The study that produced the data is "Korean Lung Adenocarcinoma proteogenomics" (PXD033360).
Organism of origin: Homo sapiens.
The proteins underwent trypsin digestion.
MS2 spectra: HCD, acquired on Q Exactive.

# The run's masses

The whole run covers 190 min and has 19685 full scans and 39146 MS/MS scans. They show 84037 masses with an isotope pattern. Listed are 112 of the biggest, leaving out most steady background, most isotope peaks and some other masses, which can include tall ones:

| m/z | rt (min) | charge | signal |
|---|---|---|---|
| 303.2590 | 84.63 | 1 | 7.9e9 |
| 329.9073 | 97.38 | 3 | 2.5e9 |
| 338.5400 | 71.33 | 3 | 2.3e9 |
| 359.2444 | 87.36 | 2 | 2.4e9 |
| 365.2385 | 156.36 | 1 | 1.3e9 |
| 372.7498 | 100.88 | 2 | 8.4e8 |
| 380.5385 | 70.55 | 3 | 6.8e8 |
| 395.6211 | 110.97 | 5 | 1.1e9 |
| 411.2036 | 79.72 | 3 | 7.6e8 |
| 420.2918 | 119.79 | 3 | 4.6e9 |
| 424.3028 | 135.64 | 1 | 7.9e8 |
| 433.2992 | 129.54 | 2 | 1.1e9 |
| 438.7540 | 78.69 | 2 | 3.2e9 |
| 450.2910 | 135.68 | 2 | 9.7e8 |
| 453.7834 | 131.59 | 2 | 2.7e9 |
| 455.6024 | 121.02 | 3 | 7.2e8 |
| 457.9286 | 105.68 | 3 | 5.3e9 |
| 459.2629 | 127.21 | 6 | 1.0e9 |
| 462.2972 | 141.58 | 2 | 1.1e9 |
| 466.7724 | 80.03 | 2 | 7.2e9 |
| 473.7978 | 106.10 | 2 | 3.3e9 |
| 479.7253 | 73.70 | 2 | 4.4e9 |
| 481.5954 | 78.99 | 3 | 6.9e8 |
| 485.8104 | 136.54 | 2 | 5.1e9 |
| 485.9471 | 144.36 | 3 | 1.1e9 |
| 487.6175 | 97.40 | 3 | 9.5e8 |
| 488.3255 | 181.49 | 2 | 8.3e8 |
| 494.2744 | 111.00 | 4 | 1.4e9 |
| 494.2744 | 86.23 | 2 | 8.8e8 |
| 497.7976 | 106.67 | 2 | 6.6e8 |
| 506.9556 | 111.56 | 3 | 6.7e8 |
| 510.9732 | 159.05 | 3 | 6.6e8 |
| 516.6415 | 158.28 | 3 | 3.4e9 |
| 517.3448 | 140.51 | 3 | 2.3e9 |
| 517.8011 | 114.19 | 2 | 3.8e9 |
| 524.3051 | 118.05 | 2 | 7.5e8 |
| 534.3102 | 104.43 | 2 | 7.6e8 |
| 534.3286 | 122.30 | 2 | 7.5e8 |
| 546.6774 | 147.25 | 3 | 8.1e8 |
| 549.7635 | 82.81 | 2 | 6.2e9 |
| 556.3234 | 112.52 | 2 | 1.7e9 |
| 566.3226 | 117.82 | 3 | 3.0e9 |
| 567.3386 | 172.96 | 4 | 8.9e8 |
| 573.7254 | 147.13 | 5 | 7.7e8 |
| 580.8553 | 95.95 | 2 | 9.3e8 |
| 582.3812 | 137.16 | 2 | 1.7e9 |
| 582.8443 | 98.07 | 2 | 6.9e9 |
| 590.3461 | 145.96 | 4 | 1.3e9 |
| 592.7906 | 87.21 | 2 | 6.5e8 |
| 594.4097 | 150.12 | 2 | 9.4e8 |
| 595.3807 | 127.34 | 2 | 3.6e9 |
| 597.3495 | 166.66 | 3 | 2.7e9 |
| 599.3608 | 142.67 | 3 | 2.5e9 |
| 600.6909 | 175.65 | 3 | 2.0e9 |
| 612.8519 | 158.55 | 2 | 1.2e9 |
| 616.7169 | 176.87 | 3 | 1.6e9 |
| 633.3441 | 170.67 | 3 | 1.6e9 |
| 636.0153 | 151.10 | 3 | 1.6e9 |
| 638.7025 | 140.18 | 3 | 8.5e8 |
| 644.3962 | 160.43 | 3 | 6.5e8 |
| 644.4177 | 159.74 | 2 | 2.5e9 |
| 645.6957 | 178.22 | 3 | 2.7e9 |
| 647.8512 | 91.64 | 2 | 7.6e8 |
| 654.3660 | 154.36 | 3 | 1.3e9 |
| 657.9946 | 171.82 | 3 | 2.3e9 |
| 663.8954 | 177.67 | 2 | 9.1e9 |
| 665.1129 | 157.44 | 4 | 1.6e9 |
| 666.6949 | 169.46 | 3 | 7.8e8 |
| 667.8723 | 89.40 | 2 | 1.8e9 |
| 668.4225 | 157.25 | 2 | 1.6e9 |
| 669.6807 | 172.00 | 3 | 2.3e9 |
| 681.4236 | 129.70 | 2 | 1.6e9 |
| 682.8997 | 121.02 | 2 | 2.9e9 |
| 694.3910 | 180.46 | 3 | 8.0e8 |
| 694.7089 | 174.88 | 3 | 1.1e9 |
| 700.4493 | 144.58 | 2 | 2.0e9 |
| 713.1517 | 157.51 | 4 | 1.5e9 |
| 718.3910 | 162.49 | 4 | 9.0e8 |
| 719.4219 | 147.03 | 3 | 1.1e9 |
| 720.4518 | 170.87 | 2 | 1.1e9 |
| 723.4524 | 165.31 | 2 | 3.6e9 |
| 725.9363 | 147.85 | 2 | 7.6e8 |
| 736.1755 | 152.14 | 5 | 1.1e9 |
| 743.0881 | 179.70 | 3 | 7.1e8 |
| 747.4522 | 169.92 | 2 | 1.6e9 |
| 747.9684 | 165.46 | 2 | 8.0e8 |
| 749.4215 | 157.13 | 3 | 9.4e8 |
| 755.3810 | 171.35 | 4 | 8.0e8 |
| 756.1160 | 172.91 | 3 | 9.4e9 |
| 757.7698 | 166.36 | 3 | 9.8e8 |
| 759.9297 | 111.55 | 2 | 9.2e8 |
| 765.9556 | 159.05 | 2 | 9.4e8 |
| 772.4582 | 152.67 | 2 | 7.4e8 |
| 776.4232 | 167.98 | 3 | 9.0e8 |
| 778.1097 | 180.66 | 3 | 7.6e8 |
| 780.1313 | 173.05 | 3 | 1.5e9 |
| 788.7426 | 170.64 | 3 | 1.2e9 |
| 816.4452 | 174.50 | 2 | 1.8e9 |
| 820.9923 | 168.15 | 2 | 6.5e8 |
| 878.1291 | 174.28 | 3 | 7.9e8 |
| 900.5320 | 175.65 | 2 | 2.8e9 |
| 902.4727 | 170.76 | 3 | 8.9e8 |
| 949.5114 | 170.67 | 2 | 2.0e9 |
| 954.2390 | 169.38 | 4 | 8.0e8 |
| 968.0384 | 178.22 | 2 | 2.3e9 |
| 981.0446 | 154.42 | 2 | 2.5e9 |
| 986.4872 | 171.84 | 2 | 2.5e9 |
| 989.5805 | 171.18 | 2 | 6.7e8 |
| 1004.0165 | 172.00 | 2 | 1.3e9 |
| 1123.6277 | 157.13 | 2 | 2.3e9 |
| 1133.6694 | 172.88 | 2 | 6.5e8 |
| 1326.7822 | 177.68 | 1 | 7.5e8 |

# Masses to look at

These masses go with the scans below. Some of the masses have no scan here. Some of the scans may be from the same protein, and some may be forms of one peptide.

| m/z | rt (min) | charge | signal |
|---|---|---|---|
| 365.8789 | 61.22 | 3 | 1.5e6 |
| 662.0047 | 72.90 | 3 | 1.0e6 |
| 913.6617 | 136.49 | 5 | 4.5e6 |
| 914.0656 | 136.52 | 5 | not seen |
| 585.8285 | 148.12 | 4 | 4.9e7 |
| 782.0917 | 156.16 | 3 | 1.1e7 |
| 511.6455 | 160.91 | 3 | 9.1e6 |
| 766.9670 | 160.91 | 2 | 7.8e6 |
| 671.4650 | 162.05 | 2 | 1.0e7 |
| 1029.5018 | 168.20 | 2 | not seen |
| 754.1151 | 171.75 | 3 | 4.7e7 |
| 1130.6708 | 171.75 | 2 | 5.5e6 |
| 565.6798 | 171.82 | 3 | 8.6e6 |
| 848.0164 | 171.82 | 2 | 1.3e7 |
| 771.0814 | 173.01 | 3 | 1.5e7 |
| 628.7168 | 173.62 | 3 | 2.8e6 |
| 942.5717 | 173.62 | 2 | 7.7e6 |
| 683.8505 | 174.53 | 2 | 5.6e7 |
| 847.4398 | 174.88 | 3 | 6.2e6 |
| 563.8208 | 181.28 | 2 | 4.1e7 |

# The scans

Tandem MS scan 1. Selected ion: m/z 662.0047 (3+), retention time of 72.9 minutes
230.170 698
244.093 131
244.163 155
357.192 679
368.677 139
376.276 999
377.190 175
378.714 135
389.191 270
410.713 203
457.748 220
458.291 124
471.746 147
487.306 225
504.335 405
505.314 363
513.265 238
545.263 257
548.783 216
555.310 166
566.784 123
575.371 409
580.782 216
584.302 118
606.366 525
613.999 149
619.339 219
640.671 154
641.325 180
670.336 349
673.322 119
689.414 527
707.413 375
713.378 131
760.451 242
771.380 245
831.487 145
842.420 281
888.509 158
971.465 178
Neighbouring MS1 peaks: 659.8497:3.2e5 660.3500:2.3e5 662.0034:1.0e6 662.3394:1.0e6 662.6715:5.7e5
Ion assignments: 376.276 y1, 230.170 tag ion, 689.414 y4, 575.371 y3, 504.335 y2, 389.191 b4++, 760.451 y5, 487.306 y2-NH3, 640.671 precursor-CH4SO+++, 831.487 y6, 713.378 b4-CH4SO
Leading candidate: [+229.1629]-REM[+15.9949]DQTM[+15.9949]AANAQK[+229.1629]
Confidence: confident

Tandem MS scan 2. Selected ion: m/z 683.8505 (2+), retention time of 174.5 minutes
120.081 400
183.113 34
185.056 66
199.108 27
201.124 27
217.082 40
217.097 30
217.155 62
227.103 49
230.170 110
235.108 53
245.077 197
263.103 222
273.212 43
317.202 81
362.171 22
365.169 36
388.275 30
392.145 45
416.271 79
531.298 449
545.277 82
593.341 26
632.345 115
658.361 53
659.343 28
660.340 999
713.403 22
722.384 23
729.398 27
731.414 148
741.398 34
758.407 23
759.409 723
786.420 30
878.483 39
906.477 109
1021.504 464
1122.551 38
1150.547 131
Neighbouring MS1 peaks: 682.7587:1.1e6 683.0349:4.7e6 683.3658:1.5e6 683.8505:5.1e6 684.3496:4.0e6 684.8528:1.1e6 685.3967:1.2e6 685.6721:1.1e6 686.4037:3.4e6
Ion assignments: 660.340 b4, 759.409 b5, 1021.504 b7, 531.298 b3, 120.081 immonium F, 263.103 int. FD, 245.077 int. DE, 731.414 a5, 1150.547 b8, 632.345 a4, 230.170 tag ion, 906.477 b6, 317.202 b1, 416.271 b2, 217.155 y2, 235.108 int. FD-CO, 392.145 int. FDE, 217.082 int. DE-CO, 878.483 a6, 1122.551 a8, 741.398 b5-H2O, 388.275 a2, 362.171 int. VFD
Leading candidate: [+229.1629]-SVDEVFDEVV
Confidence: confident

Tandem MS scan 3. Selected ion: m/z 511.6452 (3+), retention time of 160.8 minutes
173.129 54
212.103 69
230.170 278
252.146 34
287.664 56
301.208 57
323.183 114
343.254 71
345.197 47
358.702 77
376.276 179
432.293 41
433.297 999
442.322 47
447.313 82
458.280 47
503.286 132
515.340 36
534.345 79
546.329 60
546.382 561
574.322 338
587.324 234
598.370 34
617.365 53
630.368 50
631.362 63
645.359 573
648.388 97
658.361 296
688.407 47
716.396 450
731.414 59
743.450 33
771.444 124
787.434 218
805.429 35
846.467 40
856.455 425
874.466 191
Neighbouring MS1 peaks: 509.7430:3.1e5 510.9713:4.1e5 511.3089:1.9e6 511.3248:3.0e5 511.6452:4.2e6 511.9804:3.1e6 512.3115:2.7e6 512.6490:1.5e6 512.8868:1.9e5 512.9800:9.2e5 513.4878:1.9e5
Ion assignments: 433.297 y2, 645.359 b4, 546.382 y3, 716.396 b5, 856.455 b7-H2O, 574.322 b3, 230.170 tag ion, 587.324 y10-NH3++, 787.434 b6, 874.466 b7, 376.276 y1, 503.286 b2, 343.254 b1, 546.329 a3, 617.365 a4, 846.467 a7
Leading candidate: [+229.1629]-LC[+57.0215]AAAASILGK[+229.1629]
Confidence: confident

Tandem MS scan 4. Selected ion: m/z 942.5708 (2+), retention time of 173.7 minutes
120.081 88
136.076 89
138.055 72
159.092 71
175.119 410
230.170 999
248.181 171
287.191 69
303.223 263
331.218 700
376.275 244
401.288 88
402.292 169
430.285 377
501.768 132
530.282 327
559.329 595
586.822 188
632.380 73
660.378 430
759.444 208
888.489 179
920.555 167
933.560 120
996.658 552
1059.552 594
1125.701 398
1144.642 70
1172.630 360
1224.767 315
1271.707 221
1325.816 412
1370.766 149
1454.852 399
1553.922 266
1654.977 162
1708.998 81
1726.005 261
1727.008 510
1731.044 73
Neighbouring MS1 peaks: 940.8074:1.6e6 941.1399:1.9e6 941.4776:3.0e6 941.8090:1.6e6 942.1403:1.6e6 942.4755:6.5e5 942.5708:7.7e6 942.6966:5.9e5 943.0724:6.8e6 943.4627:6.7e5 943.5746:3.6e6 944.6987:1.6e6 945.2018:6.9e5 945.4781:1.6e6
Ion assignments: 230.170 tag ion, 331.218 b1, 559.329 b3, 1059.552 b9, 996.658 y10, 660.378 b4, 1325.816 y13, 175.119 y1, 1454.852 y14, 1125.701 y11, 430.285 b2, 1172.630 b10, 1224.767 y12, 1553.922 y15, 303.223 a1, 1271.707 b11, 759.444 b5, 888.489 b6, 402.292 a2, 1370.766 b12, 933.560 precursor-H2O++, 401.288 y3, 632.380 a4, 1144.642 a10
Leading candidate: [+229.1629]-TVETVEGGGLVVILLR
Confidence: confident

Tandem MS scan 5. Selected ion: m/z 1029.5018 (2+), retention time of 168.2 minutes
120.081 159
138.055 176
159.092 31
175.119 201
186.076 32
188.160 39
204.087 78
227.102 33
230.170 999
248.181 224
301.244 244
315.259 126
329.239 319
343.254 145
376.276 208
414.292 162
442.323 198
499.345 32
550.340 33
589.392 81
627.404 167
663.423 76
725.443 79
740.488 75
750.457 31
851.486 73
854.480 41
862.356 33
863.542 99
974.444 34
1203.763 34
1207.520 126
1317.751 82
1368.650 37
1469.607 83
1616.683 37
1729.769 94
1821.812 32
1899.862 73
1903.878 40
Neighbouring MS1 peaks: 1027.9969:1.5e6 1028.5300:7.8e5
Ion assignments: 230.170 tag ion, 329.239 b1, 301.244 a1, 175.119 y1, 442.323 b2, 120.081 immonium F, 1207.520 y9, 1729.769 y13, 1469.607 y11, 589.392 b3, 851.486 b5, 1368.650 b9, 1616.683 y12
Leading candidate: [+229.1629]-VLFFDC[+57.0215]NNEIC[+57.0215]IER
Confidence: probable

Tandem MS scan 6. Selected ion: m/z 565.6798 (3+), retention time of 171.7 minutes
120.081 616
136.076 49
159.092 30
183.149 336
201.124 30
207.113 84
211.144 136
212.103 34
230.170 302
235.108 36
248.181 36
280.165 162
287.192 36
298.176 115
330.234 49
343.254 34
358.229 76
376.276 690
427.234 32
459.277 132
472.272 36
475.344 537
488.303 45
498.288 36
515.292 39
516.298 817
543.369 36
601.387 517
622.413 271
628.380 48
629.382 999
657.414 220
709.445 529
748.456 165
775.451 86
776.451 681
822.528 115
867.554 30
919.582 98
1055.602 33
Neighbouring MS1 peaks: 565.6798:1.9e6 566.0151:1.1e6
Ion assignments: 629.382 b5, 516.298 b4, 376.276 y1, 776.451 b6, 120.081 immonium F, 475.344 y2, 709.445 y4, 601.387 a5, 183.149 int. PL-CO, 230.170 tag ion, 622.413 y3, 748.456 a6, 280.165 int. PLS-H2O, 211.144 int. PL, 459.277 b3, 298.176 int. PLS, 822.528 y5, 919.582 y6, 207.113 int. SF-CO, 358.229 b2, 330.234 a2, 488.303 a4, 498.288 b4-H2O, 235.108 int. SF, 287.192 b1, 1055.602 b9-H2O, 201.124 int. LS
Leading candidate: [+229.1629]-GATGIFPLSFVK[+229.1629]
Confidence: confident

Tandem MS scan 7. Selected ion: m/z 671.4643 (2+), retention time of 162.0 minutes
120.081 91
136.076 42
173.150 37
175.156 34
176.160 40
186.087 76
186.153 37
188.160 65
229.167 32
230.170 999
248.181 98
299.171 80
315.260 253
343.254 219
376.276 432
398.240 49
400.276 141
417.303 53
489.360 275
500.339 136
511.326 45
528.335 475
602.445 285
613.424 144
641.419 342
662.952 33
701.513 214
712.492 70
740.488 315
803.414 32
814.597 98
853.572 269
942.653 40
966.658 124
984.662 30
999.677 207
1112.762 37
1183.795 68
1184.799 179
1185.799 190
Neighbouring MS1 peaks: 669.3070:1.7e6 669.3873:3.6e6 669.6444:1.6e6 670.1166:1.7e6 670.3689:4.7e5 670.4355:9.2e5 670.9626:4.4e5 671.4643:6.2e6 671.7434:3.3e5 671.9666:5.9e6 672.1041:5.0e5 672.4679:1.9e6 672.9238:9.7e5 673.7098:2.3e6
Ion assignments: 230.170 tag ion, 528.335 b3, 376.276 y1, 641.419 b4, 740.488 b5, 602.445 y3, 489.360 y2, 853.572 b6, 315.260 a1, 343.254 b1, 701.513 y4, 999.677 y7, 613.424 a4, 400.276 b2, 500.339 y7++, 966.658 b7, 814.597 y5, 299.171 int. GQI, 186.087 int. GQ, 712.492 a5, 398.240 int. GQIV, 942.653 y6, 662.952 precursor-NH3++
Leading candidate: [+229.1629]-IGQIVLLK[+229.1629]
Confidence: confident

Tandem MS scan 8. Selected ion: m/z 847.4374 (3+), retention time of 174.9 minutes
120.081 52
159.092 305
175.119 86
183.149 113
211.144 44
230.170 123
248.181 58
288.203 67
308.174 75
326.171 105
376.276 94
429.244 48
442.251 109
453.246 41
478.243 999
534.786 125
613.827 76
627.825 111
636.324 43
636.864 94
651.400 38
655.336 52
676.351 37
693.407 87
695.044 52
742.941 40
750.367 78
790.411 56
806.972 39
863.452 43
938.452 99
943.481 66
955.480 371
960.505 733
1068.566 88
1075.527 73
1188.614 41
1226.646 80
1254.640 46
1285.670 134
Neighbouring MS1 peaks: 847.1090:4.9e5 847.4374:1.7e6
Ion assignments: 478.243 b7++, 960.505 y8, 955.480 b7, 159.092 immonium W, 1285.670 y11, 534.786 b8++, 230.170 tag ion, 183.149 int. PL-CO, 627.825 b9++, 326.171 int. PLD, 938.452 b7-NH3, 1068.566 b8, 175.119 y1, 1226.646 a9, 750.367 y6, 308.174 b3++, 1075.527 y9, 943.481 y8-NH3, 790.411 b12++, 120.081 immonium F, 655.336 b4-NH3, 1254.640 b9, 211.144 int. PL, 636.324 y5, 863.452 y7, 1188.614 y10, 453.246 int. PLNGA, 676.351 b10++
Leading candidate: [+229.1629]-NRDGPADIWPLDPLNGAWFR at M+1
Confidence: confident

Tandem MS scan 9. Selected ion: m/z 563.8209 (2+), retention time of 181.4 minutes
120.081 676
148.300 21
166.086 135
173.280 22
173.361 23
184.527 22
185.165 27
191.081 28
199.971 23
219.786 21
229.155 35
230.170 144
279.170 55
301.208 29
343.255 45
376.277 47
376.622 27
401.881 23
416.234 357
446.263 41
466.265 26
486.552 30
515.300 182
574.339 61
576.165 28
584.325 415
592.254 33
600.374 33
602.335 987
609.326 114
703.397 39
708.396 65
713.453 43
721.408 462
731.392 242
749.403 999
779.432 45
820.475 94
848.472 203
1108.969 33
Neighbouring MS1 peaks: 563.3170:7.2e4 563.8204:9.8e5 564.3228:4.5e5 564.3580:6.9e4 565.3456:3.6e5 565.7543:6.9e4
Ion assignments: 749.403 b5, 602.335 b4, 120.081 immonium F, 721.408 a5, 584.325 b4-H2O, 416.234 b2, 731.392 b5-H2O, 848.472 b6, 515.300 b3, 230.170 tag ion, 166.086 y1, 820.475 a6, 574.339 a4, 279.170 y2, 301.208 b1
Leading candidate: [+229.1629]-ADVSFVLF
Confidence: confident

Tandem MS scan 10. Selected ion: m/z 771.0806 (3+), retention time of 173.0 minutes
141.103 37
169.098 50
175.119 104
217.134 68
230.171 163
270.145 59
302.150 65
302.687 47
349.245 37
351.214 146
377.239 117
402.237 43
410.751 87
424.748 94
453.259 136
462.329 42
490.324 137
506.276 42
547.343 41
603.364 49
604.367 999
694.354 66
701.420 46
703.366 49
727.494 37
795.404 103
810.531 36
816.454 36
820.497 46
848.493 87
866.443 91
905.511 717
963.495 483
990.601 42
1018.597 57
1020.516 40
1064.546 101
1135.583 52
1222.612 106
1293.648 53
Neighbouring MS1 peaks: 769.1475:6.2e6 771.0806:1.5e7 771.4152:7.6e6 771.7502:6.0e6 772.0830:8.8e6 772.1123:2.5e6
Ion assignments: 604.367 b3, 905.511 b6, 963.495 y9, 230.171 tag ion, 490.324 b2, 377.239 b1, 1222.612 y12, 175.119 y1, 795.404 y7, 1064.546 y10, 866.443 y8, 848.493 b5, 694.354 y6, 302.150 int. PFG, 270.145 int. ATP, 1018.597 b7, 1293.648 y13, 1135.583 y11, 169.098 int. PA, 701.420 b4, 820.497 a5, 990.601 a7, 506.276 y4, 462.329 a2, 141.103 int. PA-CO, 349.245 a1
Leading candidate: [+229.1629]-FINPFGLASATPATSTSMIR
Confidence: confident

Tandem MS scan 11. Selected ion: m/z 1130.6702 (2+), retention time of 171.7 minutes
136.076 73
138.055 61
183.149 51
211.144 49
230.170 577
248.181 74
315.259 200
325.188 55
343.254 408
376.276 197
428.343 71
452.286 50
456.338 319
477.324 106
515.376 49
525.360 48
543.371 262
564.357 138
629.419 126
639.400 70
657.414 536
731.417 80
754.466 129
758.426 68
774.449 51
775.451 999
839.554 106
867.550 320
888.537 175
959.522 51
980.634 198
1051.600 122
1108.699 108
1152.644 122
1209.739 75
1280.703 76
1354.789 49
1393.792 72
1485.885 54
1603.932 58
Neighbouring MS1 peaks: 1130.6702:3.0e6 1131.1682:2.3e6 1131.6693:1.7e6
Ion assignments: 775.451 y5, 230.170 tag ion, 657.414 b4, 343.254 b1, 867.550 b6, 456.338 b2, 543.371 b3, 315.259 a1, 980.634 b7, 376.276 y1, 888.537 y6, 564.357 y3, 754.466 b5, 629.419 a4, 1152.644 y8, 1051.600 y7, 1108.699 b8, 477.324 y2, 839.554 a6, 1280.703 y9, 1209.739 b9, 136.076 immonium Y, 1393.792 y10, 428.343 a2, 639.400 b4-H2O, 758.426 y5-NH3, 1603.932 y12, 325.188 int. NPL, 1485.885 b11, 183.149 int. PL-CO, 452.286 int. PLLQ, 211.144 int. PL, 515.376 a3, 1354.789 b10-H2O, 525.360 b3-H2O
Leading candidate: [+229.1629]-LLSNPLLQTYLPNSTK[+229.1629]
Confidence: confident

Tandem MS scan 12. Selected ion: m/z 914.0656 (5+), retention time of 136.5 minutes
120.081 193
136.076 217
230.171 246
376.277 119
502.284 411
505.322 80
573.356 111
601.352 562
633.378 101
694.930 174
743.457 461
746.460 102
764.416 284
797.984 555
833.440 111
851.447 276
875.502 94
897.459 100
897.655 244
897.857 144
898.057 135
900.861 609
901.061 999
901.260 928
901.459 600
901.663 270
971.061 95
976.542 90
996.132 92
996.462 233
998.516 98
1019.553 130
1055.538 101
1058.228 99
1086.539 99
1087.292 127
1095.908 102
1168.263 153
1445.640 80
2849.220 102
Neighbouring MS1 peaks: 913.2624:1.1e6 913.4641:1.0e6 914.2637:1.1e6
Ion assignments: 601.352 b4, 743.457 y9++, 502.284 b3, 764.416 b5, 851.447 b6, 230.171 tag ion, 136.076 immonium Y, 120.081 immonium F, 694.930 y8++, 376.277 y1, 833.440 b6-H2O, 573.356 a4, 746.460 y4, 1055.538 b8, 633.378 y3, 998.516 b7, 875.502 y5, 505.322 y2
Leading candidate: [+229.1629]-SGQVYSFGC[+57.0215]NDEGALGRDTSVEGSEM[+15.9949]VPGK[+229.1629]VELQEK[+229.1629] at M+3
Confidence: likely
Runners-up: [+229.1629]-SGQVYSFGC[+57.0215]N[+0.9840]DEGALGRDTSVEGSEM[+15.9949]VPGK[+229.1629]VELQEK[+229.1629] at M+2, unlikely

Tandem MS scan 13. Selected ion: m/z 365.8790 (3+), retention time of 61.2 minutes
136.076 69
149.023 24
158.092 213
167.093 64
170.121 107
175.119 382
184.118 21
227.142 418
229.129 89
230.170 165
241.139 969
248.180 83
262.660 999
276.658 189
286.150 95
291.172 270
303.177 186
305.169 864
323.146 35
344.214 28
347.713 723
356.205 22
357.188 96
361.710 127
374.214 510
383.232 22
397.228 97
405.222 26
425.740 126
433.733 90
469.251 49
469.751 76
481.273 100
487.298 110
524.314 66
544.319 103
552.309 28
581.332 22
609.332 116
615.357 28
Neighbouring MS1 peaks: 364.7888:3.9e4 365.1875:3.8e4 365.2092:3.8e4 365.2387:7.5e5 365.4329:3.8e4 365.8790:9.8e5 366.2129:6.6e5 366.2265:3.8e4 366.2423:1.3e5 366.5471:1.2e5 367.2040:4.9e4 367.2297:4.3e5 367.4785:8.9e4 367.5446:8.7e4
Ion assignments: 305.169 b4++, 374.214 y3, 175.119 y1, 158.092 y1-NH3, 276.658 b3++, 230.170 tag ion, 361.710 b5++, 425.740 b6++, 609.332 b4, 487.298 y4, 544.319 y5, 357.188 y3-NH3, 229.129 y2-NH3, 524.314 a3, 323.146 int. HQG, 552.309 b3, 405.222 y7++, 356.205 y3-H2O, 581.332 a4
Leading candidate: [+229.1629]-GHQGLQAR
Confidence: confident

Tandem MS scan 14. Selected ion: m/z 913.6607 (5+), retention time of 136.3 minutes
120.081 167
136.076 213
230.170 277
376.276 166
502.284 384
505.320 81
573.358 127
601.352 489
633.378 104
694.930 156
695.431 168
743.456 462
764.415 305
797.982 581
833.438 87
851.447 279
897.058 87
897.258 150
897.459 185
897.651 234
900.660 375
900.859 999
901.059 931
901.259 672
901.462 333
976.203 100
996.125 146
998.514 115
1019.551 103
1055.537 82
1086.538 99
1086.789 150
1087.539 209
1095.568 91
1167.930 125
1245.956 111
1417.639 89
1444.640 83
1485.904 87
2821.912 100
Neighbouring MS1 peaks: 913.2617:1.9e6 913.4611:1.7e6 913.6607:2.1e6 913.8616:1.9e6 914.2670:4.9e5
Ion assignments: 900.859 precursor-CH4SO^5 13C, 901.059 precursor-CH4SO^5 13C2, 901.259 precursor-CH4SO^5 13C3, 601.352 b4, 743.456 y9++, 502.284 b3, 900.660 precursor-CH4SO^5, 764.415 b5, 851.447 b6, 230.170 tag ion, 136.076 immonium Y, 695.431 y8++ 13C, 120.081 immonium F, 376.276 y1, 694.930 y8++, 573.358 a4, 998.514 b7, 633.378 y3, 833.438 b6-H2O, 1485.904 y9, 1444.640 b11, 1055.537 b8, 505.320 y2
Leading candidate: [+229.1629]-SGQVYSFGC[+57.0215]NDEGALGRDTSVEGSEM[+15.9949]VPGK[+229.1629]VELQEK[+229.1629] at M+1
Confidence: probable

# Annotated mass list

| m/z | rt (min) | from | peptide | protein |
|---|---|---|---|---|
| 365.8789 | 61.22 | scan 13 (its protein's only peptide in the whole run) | [+229.1629]-GHQGLQAR | THAP3 (rests on one peptide) |
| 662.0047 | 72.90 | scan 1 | [+229.1629]-REM[+15.9949]DQTM[+15.9949]AANAQK[+229.1629] | CMPK1 |
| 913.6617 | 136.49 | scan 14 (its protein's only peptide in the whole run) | [+229.1629]-SGQVYSFGC[+57.0215]NDEGALGRDTSVEGSEM[+15.9949]VPGK[+229.1629]VELQEK[+229.1629] at M+1 | RCC1 (rests on one peptide) |
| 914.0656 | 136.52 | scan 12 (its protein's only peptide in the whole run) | [+229.1629]-SGQVYSFGC[+57.0215]NDEGALGRDTSVEGSEM[+15.9949]VPGK[+229.1629]VELQEK[+229.1629] at M+3 (uncertain) | RCC1 (rests on one peptide) |
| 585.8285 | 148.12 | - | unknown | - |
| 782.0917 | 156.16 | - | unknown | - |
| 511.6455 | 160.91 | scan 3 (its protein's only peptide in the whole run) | [+229.1629]-LC[+57.0215]AAAASILGK[+229.1629] | DDT (or a close relative) (rests on one peptide) |
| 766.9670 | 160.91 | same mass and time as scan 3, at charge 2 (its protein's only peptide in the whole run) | [+229.1629]-LC[+57.0215]AAAASILGK[+229.1629] | DDT (or a close relative) (rests on one peptide) |
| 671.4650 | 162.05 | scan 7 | [+229.1629]-IGQIVLLK[+229.1629] | WDR1 |
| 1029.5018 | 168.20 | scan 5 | [+229.1629]-VLFFDC[+57.0215]NNEIC[+57.0215]IER | CMPK1 |
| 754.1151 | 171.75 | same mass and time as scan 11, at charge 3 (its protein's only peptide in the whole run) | [+229.1629]-LLSNPLLQTYLPNSTK[+229.1629] | HID1 (rests on one peptide) |
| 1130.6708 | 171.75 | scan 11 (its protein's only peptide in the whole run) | [+229.1629]-LLSNPLLQTYLPNSTK[+229.1629] | HID1 (rests on one peptide) |
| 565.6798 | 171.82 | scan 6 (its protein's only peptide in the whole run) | [+229.1629]-GATGIFPLSFVK[+229.1629] | NCF4 (rests on one peptide) |
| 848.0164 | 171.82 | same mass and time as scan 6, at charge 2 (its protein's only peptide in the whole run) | [+229.1629]-GATGIFPLSFVK[+229.1629] | NCF4 (rests on one peptide) |
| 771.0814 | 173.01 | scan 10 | [+229.1629]-FINPFGLASATPATSTSMIR | DPYD |
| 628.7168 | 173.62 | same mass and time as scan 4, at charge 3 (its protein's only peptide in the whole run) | [+229.1629]-TVETVEGGGLVVILLR | NAT10 (rests on one peptide) |
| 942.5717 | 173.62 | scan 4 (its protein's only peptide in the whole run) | [+229.1629]-TVETVEGGGLVVILLR | NAT10 (rests on one peptide) |
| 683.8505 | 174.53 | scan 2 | [+229.1629]-SVDEVFDEVV | CMPK1 |
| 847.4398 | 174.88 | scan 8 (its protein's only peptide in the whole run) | [+229.1629]-NRDGPADIWPLDPLNGAWFR at M+1 | NAAA (rests on one peptide) |
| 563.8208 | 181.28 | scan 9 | [+229.1629]-ADVSFVLF | CMPK1 |

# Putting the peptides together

- Scans 1, 2, 5 and 9: 4 peptides of UMP-CMP kinase (CMPK1, P30085). These scans cover residues 74-86, 112-130 and 180-189 of its 196 residues.